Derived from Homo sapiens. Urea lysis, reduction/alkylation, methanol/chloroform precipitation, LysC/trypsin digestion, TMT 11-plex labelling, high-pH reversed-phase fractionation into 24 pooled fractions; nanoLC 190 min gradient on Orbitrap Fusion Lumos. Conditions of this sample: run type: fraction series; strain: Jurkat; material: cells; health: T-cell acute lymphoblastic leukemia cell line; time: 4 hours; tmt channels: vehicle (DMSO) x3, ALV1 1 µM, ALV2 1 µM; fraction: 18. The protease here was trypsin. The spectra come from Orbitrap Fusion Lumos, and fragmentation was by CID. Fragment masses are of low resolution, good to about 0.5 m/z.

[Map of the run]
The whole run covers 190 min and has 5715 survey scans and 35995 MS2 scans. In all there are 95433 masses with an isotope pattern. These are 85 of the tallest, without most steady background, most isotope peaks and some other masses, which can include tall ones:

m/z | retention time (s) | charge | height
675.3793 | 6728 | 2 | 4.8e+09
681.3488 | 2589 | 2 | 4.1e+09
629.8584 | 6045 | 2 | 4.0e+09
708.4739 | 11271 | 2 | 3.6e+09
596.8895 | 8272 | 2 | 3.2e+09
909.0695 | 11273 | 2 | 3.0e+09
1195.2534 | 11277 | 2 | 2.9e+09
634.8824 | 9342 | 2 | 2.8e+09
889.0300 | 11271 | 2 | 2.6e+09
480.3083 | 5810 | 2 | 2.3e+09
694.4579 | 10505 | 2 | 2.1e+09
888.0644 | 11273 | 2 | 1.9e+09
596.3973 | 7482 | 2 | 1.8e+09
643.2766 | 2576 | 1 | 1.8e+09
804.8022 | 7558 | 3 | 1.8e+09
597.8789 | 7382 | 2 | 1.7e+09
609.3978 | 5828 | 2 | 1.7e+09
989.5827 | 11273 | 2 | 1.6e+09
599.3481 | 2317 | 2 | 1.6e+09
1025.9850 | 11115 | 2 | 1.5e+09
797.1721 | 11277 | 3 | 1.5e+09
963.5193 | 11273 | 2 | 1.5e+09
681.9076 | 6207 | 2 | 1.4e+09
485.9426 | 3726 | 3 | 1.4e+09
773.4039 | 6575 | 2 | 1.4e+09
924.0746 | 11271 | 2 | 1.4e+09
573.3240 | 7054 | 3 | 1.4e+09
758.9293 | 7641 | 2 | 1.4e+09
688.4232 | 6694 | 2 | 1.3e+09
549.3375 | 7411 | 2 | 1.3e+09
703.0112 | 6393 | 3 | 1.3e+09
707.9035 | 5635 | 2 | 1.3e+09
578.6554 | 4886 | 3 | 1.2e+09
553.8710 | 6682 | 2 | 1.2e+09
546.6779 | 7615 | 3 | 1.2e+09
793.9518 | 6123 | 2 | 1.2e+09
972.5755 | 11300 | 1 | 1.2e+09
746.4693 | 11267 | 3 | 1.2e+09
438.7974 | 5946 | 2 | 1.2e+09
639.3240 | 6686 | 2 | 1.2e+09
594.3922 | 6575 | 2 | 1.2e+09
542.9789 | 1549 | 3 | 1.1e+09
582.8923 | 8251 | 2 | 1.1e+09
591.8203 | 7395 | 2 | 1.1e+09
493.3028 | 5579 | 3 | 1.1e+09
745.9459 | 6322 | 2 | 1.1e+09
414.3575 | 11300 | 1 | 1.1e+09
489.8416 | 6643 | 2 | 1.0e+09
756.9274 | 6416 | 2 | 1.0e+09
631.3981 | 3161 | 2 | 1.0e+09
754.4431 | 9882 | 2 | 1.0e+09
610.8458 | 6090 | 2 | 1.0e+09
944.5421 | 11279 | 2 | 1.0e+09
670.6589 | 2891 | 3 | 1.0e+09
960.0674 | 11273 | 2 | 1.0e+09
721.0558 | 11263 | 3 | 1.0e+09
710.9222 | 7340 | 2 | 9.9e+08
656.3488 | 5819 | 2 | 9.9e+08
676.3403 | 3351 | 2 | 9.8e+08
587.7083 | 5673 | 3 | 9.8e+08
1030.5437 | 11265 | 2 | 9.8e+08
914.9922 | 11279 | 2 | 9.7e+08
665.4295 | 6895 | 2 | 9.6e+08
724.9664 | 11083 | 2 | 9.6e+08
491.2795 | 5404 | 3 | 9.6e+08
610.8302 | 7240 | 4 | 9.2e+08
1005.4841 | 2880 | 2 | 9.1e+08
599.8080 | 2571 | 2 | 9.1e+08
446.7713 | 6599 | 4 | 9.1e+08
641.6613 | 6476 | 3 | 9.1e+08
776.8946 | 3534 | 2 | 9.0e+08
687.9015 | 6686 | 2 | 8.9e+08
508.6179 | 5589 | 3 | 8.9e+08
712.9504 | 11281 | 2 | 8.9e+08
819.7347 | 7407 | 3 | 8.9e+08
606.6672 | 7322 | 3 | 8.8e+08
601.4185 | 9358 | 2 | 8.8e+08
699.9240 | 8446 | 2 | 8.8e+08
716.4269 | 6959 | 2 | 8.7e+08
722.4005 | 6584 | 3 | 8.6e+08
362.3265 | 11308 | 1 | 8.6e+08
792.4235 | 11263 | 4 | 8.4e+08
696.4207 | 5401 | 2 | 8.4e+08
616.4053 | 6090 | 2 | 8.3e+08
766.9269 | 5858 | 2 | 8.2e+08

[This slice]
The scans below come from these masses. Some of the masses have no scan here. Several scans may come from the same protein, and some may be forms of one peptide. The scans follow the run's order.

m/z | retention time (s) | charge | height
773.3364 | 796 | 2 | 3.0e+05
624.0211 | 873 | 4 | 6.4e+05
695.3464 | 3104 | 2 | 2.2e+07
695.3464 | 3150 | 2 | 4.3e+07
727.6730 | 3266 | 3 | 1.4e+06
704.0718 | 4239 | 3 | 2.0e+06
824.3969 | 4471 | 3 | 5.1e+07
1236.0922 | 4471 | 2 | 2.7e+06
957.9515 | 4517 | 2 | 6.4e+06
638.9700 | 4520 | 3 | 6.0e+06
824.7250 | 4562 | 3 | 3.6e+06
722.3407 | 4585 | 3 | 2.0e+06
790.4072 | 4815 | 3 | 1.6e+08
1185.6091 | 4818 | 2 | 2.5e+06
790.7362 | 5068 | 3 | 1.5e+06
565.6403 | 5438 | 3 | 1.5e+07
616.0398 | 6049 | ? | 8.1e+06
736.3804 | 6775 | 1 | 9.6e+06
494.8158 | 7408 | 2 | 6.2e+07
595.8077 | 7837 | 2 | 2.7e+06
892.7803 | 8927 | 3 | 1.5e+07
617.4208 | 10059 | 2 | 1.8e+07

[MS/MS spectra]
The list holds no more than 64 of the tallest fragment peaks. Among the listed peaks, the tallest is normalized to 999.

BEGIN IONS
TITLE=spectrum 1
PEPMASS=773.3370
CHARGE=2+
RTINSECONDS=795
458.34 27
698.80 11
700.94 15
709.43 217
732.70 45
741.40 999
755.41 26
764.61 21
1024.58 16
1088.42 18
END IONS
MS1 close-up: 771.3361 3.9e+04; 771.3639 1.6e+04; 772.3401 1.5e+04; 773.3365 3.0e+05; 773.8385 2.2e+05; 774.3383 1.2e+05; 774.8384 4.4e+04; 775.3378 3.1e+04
Assigned peaks:
mz,ion
1088.42,y9
458.34,b2
764.61,p-H2O²⁺
Candidate: [TMT6plex]-IDM[Oxidation]SSNNGC[Carbamidomethyl]M[Oxidation]R
Chance of being right: 0.60
Other candidates: something else, 0.40
Protein: Bifunctional glutamate/proline--tRNA ligase (EPRS1, P07814), if the peptide is right

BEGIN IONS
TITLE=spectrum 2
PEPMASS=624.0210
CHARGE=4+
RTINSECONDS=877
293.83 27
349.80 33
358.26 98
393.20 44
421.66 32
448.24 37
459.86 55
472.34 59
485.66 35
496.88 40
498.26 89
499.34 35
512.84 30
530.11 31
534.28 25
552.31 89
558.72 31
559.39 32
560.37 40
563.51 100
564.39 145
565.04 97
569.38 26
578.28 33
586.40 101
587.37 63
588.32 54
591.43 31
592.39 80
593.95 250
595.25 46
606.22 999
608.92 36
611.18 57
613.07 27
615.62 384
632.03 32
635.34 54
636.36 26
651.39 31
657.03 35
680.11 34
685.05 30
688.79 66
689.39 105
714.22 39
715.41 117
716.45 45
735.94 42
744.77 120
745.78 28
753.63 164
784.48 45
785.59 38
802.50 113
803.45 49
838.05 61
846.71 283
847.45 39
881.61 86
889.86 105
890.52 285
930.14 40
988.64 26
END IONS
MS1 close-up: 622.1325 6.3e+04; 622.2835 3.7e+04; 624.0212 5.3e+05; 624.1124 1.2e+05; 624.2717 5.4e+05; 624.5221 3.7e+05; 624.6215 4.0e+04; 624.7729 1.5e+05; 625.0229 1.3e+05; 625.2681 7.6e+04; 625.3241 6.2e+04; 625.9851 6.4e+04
Assigned peaks:
mz,ion
498.26,y3
635.34,y4
563.51,y8²⁺
688.79,y10²⁺
753.63,y11²⁺
846.71,y12²⁺
889.86,y13²⁺
593.95,y13³⁺
358.26,b1
472.34,b2
586.40,b3
715.41,b4
802.50,b5
988.64,b6
569.38,b3-NH3
784.48,b5-H2O
499.34,y3 isotope
636.36,y4 isotope
716.45,b4 isotope
803.45,b5 isotope
Candidate: [TMT6plex]-QNNESWENHTTC[Carbamidomethyl]QHC[Carbamidomethyl]YR
Chance of being right: 0.99
Other candidates: n/a
Protein: Zinc finger protein 280C (ZNF280C, Q8ND82)

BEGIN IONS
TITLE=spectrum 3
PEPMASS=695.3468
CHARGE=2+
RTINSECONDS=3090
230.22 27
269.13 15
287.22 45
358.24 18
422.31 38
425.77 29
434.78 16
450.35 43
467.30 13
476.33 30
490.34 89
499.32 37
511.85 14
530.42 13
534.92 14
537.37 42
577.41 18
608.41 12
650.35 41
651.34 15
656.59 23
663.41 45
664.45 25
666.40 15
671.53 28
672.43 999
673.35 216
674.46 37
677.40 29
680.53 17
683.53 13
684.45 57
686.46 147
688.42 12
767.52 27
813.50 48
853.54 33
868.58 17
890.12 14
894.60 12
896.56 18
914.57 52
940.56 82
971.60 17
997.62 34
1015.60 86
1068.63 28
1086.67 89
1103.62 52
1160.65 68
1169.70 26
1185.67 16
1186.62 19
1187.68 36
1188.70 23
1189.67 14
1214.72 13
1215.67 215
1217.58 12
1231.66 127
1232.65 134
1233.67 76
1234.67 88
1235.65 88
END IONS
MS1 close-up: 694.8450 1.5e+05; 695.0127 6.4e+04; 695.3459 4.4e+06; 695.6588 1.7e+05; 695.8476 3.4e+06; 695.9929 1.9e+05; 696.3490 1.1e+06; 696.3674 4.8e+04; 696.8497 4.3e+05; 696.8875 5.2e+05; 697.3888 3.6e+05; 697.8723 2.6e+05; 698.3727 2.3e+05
Assigned peaks:
mz,ion
476.33,y4
853.54,y7
940.56,y8
1103.62,y9
450.35,b2
537.37,b3
684.45,b4
813.50,b5
914.57,b6
1015.60,b7
1086.67,b8
1215.67,b9
896.56,b6-H2O
997.62,b7-H2O
1068.63,b8-H2O
422.31,a2
656.59,a4
1187.68,a9
686.46,p-H2O²⁺
Candidate: [TMT6plex]-GYSFT[Formyl]TTAER
Chance of being right: 0.85
Other candidates: something else, 0.15
Protein: Actin, cytoplasmic 1 (ACTB, P60709) (or a close relative)

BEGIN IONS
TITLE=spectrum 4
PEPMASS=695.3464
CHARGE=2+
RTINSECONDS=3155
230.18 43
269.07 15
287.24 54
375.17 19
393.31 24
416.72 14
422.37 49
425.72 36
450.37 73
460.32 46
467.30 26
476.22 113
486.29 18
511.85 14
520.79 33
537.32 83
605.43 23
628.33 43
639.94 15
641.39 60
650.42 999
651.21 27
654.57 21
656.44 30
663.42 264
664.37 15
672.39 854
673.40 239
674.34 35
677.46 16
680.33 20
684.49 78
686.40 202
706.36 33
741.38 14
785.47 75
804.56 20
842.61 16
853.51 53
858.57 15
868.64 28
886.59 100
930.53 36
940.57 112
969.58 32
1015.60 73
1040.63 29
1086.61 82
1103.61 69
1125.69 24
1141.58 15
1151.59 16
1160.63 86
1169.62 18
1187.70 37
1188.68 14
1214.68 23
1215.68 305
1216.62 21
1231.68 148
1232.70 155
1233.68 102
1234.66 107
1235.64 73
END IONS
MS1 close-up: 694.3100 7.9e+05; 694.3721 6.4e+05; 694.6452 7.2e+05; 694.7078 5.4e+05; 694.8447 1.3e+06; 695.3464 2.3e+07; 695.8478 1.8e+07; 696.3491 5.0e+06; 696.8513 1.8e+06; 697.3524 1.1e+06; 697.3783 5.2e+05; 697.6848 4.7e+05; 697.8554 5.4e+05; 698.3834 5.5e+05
Same precursor as scan 3. A modification may sit on another residue here, which would move the fragments between the two sites. The peaks in common include scan 3's b3, b4, b7, b8, b9, y7, y8 and y9.
Assigned peaks:
mz,ion
605.43,y5
706.36,y6
853.51,y7
940.57,y8
1103.61,y9
450.37,b2
537.32,b3
684.49,b4
785.47,b5
886.59,b6
1015.60,b7
1086.61,b8
1215.68,b9
868.64,b6-H2O
422.37,a2
656.44,a4
1187.70,a9
686.40,p-H2O²⁺
1216.62,b9 isotope
Candidate: [TMT6plex]-GYSFTTT[Formyl]AER
Chance of being right: 0.75
Other candidates: [TMT6plex]-GYSFTT[Formyl]TAER, 0.10
The fragments leave the site open.
Protein: Actin, cytoplasmic 1 (ACTB, P60709) (or a close relative)

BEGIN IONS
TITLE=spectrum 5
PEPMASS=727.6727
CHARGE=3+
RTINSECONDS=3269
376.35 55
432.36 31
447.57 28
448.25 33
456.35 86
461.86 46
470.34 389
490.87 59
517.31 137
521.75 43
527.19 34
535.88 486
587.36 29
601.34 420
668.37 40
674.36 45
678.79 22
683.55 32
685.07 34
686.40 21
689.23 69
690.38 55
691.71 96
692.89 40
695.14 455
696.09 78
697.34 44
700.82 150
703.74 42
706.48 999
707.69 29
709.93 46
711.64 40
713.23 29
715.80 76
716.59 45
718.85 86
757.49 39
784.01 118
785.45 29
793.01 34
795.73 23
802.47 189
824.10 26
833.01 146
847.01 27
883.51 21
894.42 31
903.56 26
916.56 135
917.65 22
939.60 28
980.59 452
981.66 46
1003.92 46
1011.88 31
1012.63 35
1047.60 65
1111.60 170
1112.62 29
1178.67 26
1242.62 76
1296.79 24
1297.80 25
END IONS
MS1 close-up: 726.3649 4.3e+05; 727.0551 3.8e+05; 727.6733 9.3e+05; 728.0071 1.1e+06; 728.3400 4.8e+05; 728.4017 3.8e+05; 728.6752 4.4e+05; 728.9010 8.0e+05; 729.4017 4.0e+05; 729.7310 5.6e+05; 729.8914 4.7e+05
Assigned peaks:
mz,ion
668.37,y5
883.51,y7
980.59,y8
490.87,y8²⁺
1111.60,y9
1242.62,y10
674.36,b4
802.47,b5
939.60,b6
470.34,b6²⁺
535.88,b7²⁺
601.34,b8²⁺
757.49,b11²⁺
793.01,b12²⁺
785.45,b5-NH3
784.01,b12-H2O²⁺
981.66,y8 isotope
1112.62,y9 isotope
Candidate: [TMT6plex]-AMNQQHMMPSQAFQM[Oxidation]R
Chance of being right: 0.99
Other candidates: n/a
Protein: Forkhead box protein J3 (FOXJ3, Q9UPW0)

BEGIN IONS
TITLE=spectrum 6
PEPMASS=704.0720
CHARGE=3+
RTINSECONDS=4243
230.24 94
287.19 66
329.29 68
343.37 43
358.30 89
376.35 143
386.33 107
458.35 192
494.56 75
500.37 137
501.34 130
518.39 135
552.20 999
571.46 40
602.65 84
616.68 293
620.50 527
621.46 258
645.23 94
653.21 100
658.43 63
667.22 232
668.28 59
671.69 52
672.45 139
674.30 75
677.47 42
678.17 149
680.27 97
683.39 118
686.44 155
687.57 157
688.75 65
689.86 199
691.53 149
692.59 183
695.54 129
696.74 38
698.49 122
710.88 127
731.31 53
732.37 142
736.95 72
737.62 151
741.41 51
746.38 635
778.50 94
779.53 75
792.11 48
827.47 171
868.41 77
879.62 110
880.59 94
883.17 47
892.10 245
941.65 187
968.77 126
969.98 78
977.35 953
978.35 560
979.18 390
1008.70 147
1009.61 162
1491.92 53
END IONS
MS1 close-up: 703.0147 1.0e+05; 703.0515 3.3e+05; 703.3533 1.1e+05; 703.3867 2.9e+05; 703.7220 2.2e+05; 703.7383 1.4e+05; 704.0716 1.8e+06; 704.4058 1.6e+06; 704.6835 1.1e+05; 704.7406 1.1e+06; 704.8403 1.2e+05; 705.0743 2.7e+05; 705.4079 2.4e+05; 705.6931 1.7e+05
Assigned peaks:
mz,ion
376.35,y1
620.50,y3
691.53,y4
778.50,y5
879.62,y6
1008.70,y7
827.47,y11²⁺
329.29,b1
458.35,b2
552.20,b6²⁺
616.68,b7²⁺
667.22,b8²⁺
710.88,b9²⁺
746.38,b10²⁺
358.30,y1-H2O
736.95,b10-H2O²⁺
698.49,p-H2O³⁺
621.46,y3 isotope
Candidate: [TMT6plex]-VEATK[TMT6plex]N[Deamidated]ETSAPFK[TMT6plex]
Chance of being right: 0.98
Other candidates: n/a
Protein: Bifunctional glutamate/proline--tRNA ligase (EPRS1, P07814)

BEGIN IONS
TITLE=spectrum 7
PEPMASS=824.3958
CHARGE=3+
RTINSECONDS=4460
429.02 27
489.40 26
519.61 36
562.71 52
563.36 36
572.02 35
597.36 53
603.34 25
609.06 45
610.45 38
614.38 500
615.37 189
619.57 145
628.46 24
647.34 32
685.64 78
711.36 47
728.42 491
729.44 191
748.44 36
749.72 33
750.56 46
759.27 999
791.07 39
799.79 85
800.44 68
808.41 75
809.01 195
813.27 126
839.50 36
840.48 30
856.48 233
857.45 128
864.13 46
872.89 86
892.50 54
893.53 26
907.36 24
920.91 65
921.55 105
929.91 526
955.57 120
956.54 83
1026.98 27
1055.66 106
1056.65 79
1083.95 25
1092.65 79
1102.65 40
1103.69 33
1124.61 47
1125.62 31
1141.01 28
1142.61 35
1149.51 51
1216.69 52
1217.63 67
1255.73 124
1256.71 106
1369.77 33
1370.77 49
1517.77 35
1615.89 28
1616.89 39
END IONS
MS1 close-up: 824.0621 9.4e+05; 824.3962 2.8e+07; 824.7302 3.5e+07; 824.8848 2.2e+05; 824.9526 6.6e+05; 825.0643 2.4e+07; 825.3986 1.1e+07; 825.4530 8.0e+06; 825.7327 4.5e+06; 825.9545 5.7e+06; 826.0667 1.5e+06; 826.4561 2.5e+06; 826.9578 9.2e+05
Assigned peaks:
mz,ion
614.38,y5
728.42,y6
856.48,y7
955.57,y8
1102.65,y9
1216.69,y10
609.06,y10²⁺
647.34,b4
748.44,b5
892.50,b7
1055.66,b8
1142.61,b9
1255.73,b10
628.46,b10²⁺
1369.77,b11
685.64,b11²⁺
759.27,b12²⁺
1615.89,b13
808.41,b13²⁺
872.89,b14²⁺
929.91,b15²⁺
597.36,y5-NH3
711.36,y6-NH3
839.50,y7-NH3
1124.61,b9-H2O
619.57,b10-H2O²⁺
799.79,b13-H2O²⁺
615.37,y5 isotope
729.44,y6 isotope
857.45,y7 isotope
893.53,b7 isotope
1056.65,b8 isotope
1103.69,y9 isotope
1256.71,b10 isotope
Candidate: [TMT6plex]-QDSSTGSYSINFVQNPNNNR
Chance of being right: 0.99
Other candidates: n/a
Protein: Tetratricopeptide repeat protein 1 (TTC1, Q99614)

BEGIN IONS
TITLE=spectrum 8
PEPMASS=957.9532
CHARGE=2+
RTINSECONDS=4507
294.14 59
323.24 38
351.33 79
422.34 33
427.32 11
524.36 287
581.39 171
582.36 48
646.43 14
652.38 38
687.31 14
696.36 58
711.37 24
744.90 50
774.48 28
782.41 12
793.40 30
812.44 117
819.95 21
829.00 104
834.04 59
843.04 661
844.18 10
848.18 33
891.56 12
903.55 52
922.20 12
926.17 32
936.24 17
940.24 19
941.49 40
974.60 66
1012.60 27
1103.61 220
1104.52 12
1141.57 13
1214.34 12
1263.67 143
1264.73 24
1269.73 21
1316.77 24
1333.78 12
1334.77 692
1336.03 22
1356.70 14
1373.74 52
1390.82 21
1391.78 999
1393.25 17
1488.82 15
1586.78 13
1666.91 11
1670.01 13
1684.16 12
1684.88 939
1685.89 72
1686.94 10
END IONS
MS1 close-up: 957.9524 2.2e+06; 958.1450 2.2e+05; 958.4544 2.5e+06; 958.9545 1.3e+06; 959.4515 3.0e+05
Assigned peaks:
mz,ion
427.32,y4
524.36,y5
581.39,y6
652.38,y7
812.44,y8
941.49,y9
1012.60,y10
1269.73,y12
646.43,b4
774.48,b5
903.55,b6
974.60,b7
1103.61,b8
1263.67,b9
1334.77,b10
1391.78,b11
1488.82,b12
1684.88,b14
1316.77,b10-H2O
1373.74,b11-H2O
1666.91,b14-H2O
582.36,y6 isotope
1104.52,b8 isotope
1264.73,b9 isotope
1685.89,b14 isotope
Candidate: [TMT6plex]-VTDTQEAEC[Carbamidomethyl]AGPPVPD
Chance of being right: 0.99
Other candidates: n/a
Protein: Tetratricopeptide repeat protein 1 (TTC1, Q99614)

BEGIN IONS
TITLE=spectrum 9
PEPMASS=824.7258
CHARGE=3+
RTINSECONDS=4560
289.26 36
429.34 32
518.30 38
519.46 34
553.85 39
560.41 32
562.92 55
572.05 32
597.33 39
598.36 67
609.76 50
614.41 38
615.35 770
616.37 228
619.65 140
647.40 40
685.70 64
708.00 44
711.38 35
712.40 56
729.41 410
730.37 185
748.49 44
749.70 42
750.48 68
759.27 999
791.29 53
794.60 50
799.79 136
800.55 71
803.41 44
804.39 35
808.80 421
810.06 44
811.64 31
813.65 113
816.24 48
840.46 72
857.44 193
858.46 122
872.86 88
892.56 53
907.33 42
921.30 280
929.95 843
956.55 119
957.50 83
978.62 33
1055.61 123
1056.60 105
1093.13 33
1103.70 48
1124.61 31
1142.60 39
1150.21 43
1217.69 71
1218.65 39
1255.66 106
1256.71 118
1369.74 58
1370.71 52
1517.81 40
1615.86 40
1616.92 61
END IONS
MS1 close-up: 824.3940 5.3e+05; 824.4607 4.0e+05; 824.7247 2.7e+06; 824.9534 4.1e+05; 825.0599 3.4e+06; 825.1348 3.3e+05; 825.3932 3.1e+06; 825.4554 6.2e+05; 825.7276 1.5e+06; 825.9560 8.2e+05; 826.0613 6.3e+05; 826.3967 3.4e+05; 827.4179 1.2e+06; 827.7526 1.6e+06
Assigned peaks:
mz,ion
289.26,y2
518.30,y4
615.35,y5
729.41,y6
857.44,y7
429.34,y7²⁺
956.55,y8
1103.70,y9
1217.69,y10
560.41,b3
647.40,b4
748.49,b5
892.56,b7
1055.61,b8
1142.60,b9
1255.66,b10
1369.74,b11
759.27,b12²⁺
1615.86,b13
808.80,b13²⁺
872.86,b14²⁺
597.33,y5-H2O
598.36,y5-NH3
711.38,y6-H2O
712.40,y6-NH3
840.46,y7-NH3
1124.61,b9-H2O
619.65,b10-H2O²⁺
799.79,b13-H2O²⁺
616.37,y5 isotope
730.37,y6 isotope
858.46,y7 isotope
957.50,y8 isotope
1218.65,y10 isotope
1370.71,b11 isotope
Candidate: [TMT6plex]-QDSSTGSYSINFVQNPNN[Deamidated]NR
Chance of being right: 0.40
Other candidates: [TMT6plex]-QDSSTGSYSINFVQNPN[Deamidated]NNR, 0.30; [TMT6plex]-QDSSTGSYSINFVQNPNNN[Deamidated]R, 0.20; [TMT6plex]-QDSSTGSYSINFVQN[Deamidated]PNNNR, 0.10
The fragments leave the site open.
Protein: Tetratricopeptide repeat protein 1 (TTC1, Q99614)

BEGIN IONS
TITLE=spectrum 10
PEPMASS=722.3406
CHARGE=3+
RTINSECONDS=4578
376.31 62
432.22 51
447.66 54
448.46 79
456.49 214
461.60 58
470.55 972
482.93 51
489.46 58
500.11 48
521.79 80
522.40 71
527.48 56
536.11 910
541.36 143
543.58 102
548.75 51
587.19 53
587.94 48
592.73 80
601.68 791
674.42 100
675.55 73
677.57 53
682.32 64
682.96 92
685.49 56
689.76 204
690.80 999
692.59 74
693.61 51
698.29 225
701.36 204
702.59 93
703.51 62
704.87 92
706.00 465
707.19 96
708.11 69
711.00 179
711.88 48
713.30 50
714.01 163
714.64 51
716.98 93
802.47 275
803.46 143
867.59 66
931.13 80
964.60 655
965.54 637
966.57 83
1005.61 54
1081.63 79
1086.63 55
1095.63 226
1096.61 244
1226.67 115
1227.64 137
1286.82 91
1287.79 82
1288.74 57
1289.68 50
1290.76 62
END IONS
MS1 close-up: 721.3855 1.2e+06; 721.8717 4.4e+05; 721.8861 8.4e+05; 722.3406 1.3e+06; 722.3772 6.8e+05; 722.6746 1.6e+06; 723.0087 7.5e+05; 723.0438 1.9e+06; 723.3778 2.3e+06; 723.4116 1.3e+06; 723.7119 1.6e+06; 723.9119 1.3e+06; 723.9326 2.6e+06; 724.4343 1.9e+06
Relative to scan 5, this peptide measures about 16.00 Da lighter. Shared peaks include scan 5's b4, b5, b6²⁺, b7²⁺ and b8²⁺. Shifted by that mass, divided by the ion's charge: that scan's y8 to 964.60, y8²⁺ to 482.93, y9 to 1095.63, y10 to 1226.67.
Assigned peaks:
mz,ion
964.60,y8
482.93,y8²⁺
1095.63,y9
1226.67,y10
682.32,y11²⁺
432.22,b2
674.42,b4
802.47,b5
470.55,b6²⁺
536.11,b7²⁺
601.68,b8²⁺
803.46,b5 isotope
Candidate: [TMT6plex]-AMNQQHMMPSQAFQMR
Chance of being right: 0.98
Other candidates: n/a
Protein: Forkhead box protein J3 (FOXJ3, Q9UPW0)

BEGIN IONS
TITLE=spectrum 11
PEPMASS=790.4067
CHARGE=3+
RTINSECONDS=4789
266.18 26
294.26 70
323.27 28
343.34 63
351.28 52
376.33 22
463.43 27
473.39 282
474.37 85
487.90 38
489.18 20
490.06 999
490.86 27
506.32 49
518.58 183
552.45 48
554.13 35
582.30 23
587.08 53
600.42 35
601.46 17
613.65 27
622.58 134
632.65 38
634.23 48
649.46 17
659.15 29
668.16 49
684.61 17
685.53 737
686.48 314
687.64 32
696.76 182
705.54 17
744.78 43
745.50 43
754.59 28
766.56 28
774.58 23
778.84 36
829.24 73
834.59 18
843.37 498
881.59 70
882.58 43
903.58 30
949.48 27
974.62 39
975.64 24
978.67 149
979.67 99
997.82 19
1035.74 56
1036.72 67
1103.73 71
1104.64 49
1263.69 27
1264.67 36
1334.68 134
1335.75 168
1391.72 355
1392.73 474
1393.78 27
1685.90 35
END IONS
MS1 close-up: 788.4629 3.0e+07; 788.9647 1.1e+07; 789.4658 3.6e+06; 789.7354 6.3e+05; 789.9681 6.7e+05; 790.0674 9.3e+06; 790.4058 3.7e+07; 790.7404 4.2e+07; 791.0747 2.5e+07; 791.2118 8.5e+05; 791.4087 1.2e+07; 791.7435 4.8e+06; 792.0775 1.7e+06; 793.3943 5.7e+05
Against scan 8, this peptide measures about 454.31 Da heavier. The peaks in common include scan 8's b5, b6, b7, b8, b9, b10 and b11. Moved by the same mass: scan 8's y4 to 881.59 (y6 here), y5 to 978.67 (y7 here), y6 to 1035.74 (y8 here).
Assigned peaks:
mz,ion
376.33,y1
473.39,y2
685.53,y4
343.34,y4²⁺
881.59,y6
978.67,y7
490.06,y7²⁺
1035.74,y8
518.58,y8²⁺
554.13,y9²⁺
774.58,b5
903.58,b6
974.62,b7
1103.73,b8
1263.69,b9
1334.68,b10
1391.72,b11
696.76,b11²⁺
843.37,b14²⁺
766.56,y5-H2O
474.37,y2 isotope
686.48,y4 isotope
975.64,b7 isotope
979.67,y7 isotope
1104.64,b8 isotope
Candidate: [TMT6plex]-VTDTQEAEC[Carbamidomethyl]AGPPVPDPK[TMT6plex]
Chance of being right: 0.99
Other candidates: n/a
Protein: Tetratricopeptide repeat protein 1 (TTC1, Q99614)

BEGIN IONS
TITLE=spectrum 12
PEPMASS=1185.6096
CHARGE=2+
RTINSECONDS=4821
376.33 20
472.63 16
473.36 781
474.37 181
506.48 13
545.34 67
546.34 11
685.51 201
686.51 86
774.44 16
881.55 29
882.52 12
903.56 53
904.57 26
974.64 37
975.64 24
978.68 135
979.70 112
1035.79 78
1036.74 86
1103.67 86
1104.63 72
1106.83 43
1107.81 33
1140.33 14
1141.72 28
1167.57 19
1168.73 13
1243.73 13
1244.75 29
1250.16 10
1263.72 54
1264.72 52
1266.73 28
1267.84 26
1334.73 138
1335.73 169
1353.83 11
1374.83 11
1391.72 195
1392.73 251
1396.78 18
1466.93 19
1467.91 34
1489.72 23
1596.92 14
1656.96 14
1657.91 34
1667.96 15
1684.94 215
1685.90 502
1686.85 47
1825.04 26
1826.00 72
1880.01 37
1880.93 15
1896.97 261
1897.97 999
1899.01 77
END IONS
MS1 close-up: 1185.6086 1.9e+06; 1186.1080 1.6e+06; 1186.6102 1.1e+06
Assigned peaks:
mz,ion
376.33,y1
473.36,y2
685.51,y4
881.55,y6
978.68,y7
1035.79,y8
1106.83,y9
1266.73,y10
1825.04,y15
545.34,b3
903.56,b6
974.64,b7
1103.67,b8
1263.72,b9
1334.73,b10
1391.72,b11
1684.94,b14
1896.97,b16
1880.01,b16-NH3
474.37,y2 isotope
546.34,b3 isotope
686.51,y4 isotope
882.52,y6 isotope
904.57,b6 isotope
975.64,b7 isotope
1104.63,b8 isotope
1107.81,y9 isotope
1264.72,b9 isotope
1267.84,y10 isotope
1880.93,b16-NH3 isotope
Candidate: [TMT6plex]-VTDTQEAEC[Carbamidomethyl]AGPPVPDPK[TMT6plex] isolated at M+1
Chance of being right: 0.99
Other candidates: n/a
Protein: Tetratricopeptide repeat protein 1 (TTC1, Q99614)

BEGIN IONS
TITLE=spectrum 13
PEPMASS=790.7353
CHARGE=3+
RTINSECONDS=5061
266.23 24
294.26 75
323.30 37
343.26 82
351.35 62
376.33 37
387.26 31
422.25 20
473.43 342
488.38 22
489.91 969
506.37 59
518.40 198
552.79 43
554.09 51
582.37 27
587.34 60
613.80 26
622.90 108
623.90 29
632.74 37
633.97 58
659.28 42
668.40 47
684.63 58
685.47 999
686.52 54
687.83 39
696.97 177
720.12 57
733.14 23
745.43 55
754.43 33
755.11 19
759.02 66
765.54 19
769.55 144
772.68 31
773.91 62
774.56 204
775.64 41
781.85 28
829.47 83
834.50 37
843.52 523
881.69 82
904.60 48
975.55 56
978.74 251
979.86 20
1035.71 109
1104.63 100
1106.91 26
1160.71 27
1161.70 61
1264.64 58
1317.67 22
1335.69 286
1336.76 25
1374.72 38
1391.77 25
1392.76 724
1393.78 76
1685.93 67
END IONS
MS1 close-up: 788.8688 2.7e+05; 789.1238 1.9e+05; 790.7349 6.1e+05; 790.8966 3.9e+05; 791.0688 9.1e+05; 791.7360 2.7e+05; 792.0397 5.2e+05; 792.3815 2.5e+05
Relative to scan 11, the neutral mass is about 0.99 Da heavier. Shared peaks include that scan's y4, y4²⁺, y6, y7, y7²⁺, y8, y8²⁺ and y9²⁺.
Assigned peaks:
mz,ion
376.33,y1
473.43,y2
685.47,y4
343.26,y4²⁺
881.69,y6
978.74,y7
489.91,y7²⁺
1035.71,y8
518.40,y8²⁺
554.09,y9²⁺
633.97,y10²⁺
975.55,b7
1104.63,b8
1264.64,b9
1335.69,b10
1392.76,b11
696.97,b11²⁺
745.43,b12²⁺
1685.93,b14
843.52,b14²⁺
1317.67,b10-H2O
1374.72,b11-H2O
834.50,b14-H2O²⁺
686.52,y4 isotope
979.86,y7 isotope
1336.76,b10 isotope
1393.78,b11 isotope
Candidate: [TMT6plex]-VTDTQ[Deamidated]EAEC[Carbamidomethyl]AGPPVPDPK[TMT6plex]
Chance of being right: 0.90
Other candidates: n/a
Protein: Tetratricopeptide repeat protein 1 (TTC1, Q99614)

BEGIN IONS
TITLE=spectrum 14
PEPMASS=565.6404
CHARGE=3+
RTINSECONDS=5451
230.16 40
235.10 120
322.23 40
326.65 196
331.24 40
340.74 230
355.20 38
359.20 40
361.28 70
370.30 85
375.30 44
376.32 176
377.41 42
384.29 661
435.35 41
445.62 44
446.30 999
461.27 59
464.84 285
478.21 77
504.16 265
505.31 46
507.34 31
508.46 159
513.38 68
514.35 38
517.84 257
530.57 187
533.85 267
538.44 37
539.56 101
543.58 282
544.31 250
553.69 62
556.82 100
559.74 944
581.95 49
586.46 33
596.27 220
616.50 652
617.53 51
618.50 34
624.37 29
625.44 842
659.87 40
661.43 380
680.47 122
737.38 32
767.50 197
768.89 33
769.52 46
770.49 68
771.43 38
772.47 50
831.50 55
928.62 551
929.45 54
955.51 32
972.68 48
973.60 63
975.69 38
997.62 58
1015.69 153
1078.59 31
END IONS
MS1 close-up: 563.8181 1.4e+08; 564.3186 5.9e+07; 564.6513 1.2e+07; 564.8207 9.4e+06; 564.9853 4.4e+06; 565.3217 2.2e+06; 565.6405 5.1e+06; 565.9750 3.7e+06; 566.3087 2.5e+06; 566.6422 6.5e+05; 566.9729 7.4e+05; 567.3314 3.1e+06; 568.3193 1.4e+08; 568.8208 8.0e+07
Assigned peaks:
mz,ion
322.23,y2
435.35,y3
661.43,y5
331.24,y5²⁺
831.50,y7
928.62,y8
464.84,y8²⁺
1015.69,y9
508.46,y9²⁺
625.44,y11²⁺
446.30,b2
680.47,b4
340.74,b4²⁺
767.50,b5
384.29,b5²⁺
461.27,b7²⁺
517.84,b8²⁺
997.62,y9-H2O
616.50,y11-H2O²⁺
559.74,p-H2O³⁺
929.45,y8 isotope
Candidate: [TMT6plex]-SEPHSPGIPEIFR
Chance of being right: 0.99
Other candidates: n/a
Protein: Zinc finger protein 280C (ZNF280C, Q8ND82)

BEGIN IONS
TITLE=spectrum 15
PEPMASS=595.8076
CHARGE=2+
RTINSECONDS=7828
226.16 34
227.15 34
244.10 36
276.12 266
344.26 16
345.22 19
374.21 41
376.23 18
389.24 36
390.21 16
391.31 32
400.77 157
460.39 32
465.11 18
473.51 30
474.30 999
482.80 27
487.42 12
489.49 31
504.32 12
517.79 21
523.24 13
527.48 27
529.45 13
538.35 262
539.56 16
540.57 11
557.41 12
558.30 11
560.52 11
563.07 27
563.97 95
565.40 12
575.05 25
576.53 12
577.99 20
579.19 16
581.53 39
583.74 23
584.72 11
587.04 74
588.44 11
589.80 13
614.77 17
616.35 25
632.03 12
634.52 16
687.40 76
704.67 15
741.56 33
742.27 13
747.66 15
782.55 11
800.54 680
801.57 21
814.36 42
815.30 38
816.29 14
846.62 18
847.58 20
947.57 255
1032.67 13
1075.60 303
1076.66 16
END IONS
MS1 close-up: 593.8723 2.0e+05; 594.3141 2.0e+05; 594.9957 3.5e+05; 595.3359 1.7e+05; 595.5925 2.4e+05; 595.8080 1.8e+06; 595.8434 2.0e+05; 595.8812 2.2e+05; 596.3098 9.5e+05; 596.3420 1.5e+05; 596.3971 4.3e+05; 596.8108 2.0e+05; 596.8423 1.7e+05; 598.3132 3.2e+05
Assigned peaks:
mz,ion
244.10,y2
391.31,y3
616.35,b3
800.54,b5
947.57,b6
1075.60,b7
226.16,y2-H2O
227.15,y2-NH3
374.21,y3-NH3
587.04,p-H2O²⁺
1076.66,b7 isotope
Candidate: [TMT6plex]-C[Carbamidomethyl]PEAIFQP
Chance of being right: 0.50
Other candidates: [TMT6plex]-C[Carbamidomethyl]PEALFQP, 0.50
These differ only by I and L, which have the same mass.
Protein: Actin, cytoplasmic 1 (ACTB, P60709) (or a close relative)

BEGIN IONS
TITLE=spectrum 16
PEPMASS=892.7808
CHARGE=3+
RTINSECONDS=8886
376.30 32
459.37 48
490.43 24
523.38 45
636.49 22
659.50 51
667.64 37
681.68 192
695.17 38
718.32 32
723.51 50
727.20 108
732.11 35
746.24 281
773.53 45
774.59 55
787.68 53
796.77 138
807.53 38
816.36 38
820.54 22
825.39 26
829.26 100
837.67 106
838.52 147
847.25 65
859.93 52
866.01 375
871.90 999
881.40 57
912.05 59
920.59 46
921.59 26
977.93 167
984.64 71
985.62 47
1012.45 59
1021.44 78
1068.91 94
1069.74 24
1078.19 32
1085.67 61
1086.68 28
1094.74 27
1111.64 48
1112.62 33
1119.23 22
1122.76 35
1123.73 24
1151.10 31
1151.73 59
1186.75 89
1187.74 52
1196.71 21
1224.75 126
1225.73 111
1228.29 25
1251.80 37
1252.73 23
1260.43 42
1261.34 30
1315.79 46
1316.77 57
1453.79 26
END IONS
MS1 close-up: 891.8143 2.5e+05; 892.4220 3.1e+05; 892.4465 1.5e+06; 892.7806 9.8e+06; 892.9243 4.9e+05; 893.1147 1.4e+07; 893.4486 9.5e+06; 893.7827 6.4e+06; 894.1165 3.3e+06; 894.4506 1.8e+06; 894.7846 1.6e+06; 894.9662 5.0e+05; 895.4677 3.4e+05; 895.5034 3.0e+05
Assigned peaks:
mz,ion
376.30,y1
523.38,y2
636.49,y3
723.51,y4
837.67,y5
984.64,y6
1085.67,y7
1186.75,y8
1315.79,y9
727.20,y10²⁺
490.43,b2
807.53,b5
1111.64,b8
1224.75,b9
681.68,b10²⁺
746.24,b11²⁺
796.77,b12²⁺
847.25,b13²⁺
920.59,b14²⁺
977.93,b15²⁺
820.54,y5-NH3
1068.91,b17-H2O²⁺ or b17-NH3²⁺
985.62,y6 isotope
1086.68,y7 isotope
1112.62,b8 isotope
1187.74,y8 isotope
1225.73,b9 isotope
Candidate: [TMT6plex]-FLGMESC[Carbamidomethyl]GIHETTFNSIM[Oxidation]K[TMT6plex]
Chance of being right: 0.99
Other candidates: n/a
Protein: Actin, cytoplasmic 1 (ACTB, P60709) (or a close relative)

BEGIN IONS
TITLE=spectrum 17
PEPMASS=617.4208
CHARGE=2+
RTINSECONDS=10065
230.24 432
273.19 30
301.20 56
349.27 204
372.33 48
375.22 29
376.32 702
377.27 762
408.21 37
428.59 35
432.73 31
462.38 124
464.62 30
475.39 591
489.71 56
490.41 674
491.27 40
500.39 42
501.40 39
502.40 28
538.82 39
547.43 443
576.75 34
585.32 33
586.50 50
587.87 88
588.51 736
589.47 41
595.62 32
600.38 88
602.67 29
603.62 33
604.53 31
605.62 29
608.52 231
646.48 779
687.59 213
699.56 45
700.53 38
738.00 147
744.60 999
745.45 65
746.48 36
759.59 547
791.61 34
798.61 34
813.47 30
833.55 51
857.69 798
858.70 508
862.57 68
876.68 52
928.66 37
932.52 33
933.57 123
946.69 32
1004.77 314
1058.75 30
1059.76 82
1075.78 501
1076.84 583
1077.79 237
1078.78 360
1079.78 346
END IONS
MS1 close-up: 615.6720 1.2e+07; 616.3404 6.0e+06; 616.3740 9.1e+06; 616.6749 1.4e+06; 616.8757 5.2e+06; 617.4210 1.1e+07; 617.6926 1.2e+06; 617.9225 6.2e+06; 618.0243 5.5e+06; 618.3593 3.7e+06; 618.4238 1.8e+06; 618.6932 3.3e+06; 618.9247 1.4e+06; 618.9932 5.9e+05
Assigned peaks:
mz,ion
376.32,y1
475.39,y2
588.51,y3
687.59,y4
744.60,y5
857.69,y6
377.27,b1
490.41,b2
547.43,b3
646.48,b4
759.59,b5
349.27,a1
462.38,a2
608.52,p-H2O²⁺
491.27,b2 isotope
589.47,y3 isotope
745.45,y5 isotope
Candidate: [TMT6plex]-FLGVIVK[TMT6plex]
Chance of being right: 0.99
Other candidates: n/a
Protein: Zinc finger protein 280C (ZNF280C, Q8ND82)

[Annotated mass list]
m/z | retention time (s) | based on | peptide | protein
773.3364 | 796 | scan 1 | [TMT6plex]-IDM[Oxidation]SSNNGC[Carbamidomethyl]M[Oxidation]R (uncertain) | EPRS1, if the peptide is right
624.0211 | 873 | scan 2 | [TMT6plex]-QNNESWENHTTC[Carbamidomethyl]QHC[Carbamidomethyl]YR | ZNF280C
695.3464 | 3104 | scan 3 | [TMT6plex]-GYSFT[Formyl]TTAER | ACTB (or a close relative)
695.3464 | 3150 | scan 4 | [TMT6plex]-GYSFTTT[Formyl]AER (site uncertain) | ACTB (or a close relative)
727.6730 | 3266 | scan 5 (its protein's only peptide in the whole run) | [TMT6plex]-AMNQQHMMPSQAFQM[Oxidation]R | FOXJ3 (rests on one peptide)
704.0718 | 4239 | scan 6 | [TMT6plex]-VEATK[TMT6plex]N[Deamidated]ETSAPFK[TMT6plex] | EPRS1
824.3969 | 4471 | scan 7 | [TMT6plex]-QDSSTGSYSINFVQNPNNNR | TTC1
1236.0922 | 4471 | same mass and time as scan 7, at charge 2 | [TMT6plex]-QDSSTGSYSINFVQNPNNNR | TTC1
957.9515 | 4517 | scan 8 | [TMT6plex]-VTDTQEAEC[Carbamidomethyl]AGPPVPD | TTC1
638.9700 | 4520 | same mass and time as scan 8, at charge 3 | [TMT6plex]-VTDTQEAEC[Carbamidomethyl]AGPPVPD | TTC1
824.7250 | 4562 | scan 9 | [TMT6plex]-QDSSTGSYSINFVQNPNN[Deamidated]NR (site uncertain) | TTC1
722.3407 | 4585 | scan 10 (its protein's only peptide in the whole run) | [TMT6plex]-AMNQQHMMPSQAFQMR | FOXJ3 (rests on one peptide)
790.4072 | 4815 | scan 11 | [TMT6plex]-VTDTQEAEC[Carbamidomethyl]AGPPVPDPK[TMT6plex] | TTC1
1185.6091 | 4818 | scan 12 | [TMT6plex]-VTDTQEAEC[Carbamidomethyl]AGPPVPDPK[TMT6plex] isolated at M+1 | TTC1
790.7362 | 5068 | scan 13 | [TMT6plex]-VTDTQ[Deamidated]EAEC[Carbamidomethyl]AGPPVPDPK[TMT6plex] | TTC1
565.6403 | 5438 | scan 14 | [TMT6plex]-SEPHSPGIPEIFR | ZNF280C
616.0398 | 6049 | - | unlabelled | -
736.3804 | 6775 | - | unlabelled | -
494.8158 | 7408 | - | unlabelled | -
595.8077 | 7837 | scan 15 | [TMT6plex]-C[Carbamidomethyl]PEAIFQP (I or L uncertain) | ACTB (or a close relative)
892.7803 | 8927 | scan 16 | [TMT6plex]-FLGMESC[Carbamidomethyl]GIHETTFNSIM[Oxidation]K[TMT6plex] | ACTB (or a close relative)
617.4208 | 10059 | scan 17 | [TMT6plex]-FLGVIVK[TMT6plex] | ZNF280C

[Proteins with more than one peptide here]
- Scans 2, 14 and 17: 3 peptides of Zinc finger protein 280C (ZNF280C, Q8ND82). These scans cover residues 76-88, 267-273 and 344-360 of its 737 residues.
- Scans 3, 4, 15 and 16: 3 peptides of Actin, cytoplasmic 1 (ACTB, P60709). These scans cover residues 197-206, 257-264 and 266-284 of its 375 residues. Each could also come from a close relative.
- Scans 7, 8, 9, 11, 12 and 13: 3 peptides of Tetratricopeptide repeat protein 1 (TTC1, Q99614). These scans cover residues 20-37 and 273-292 of its 292 residues.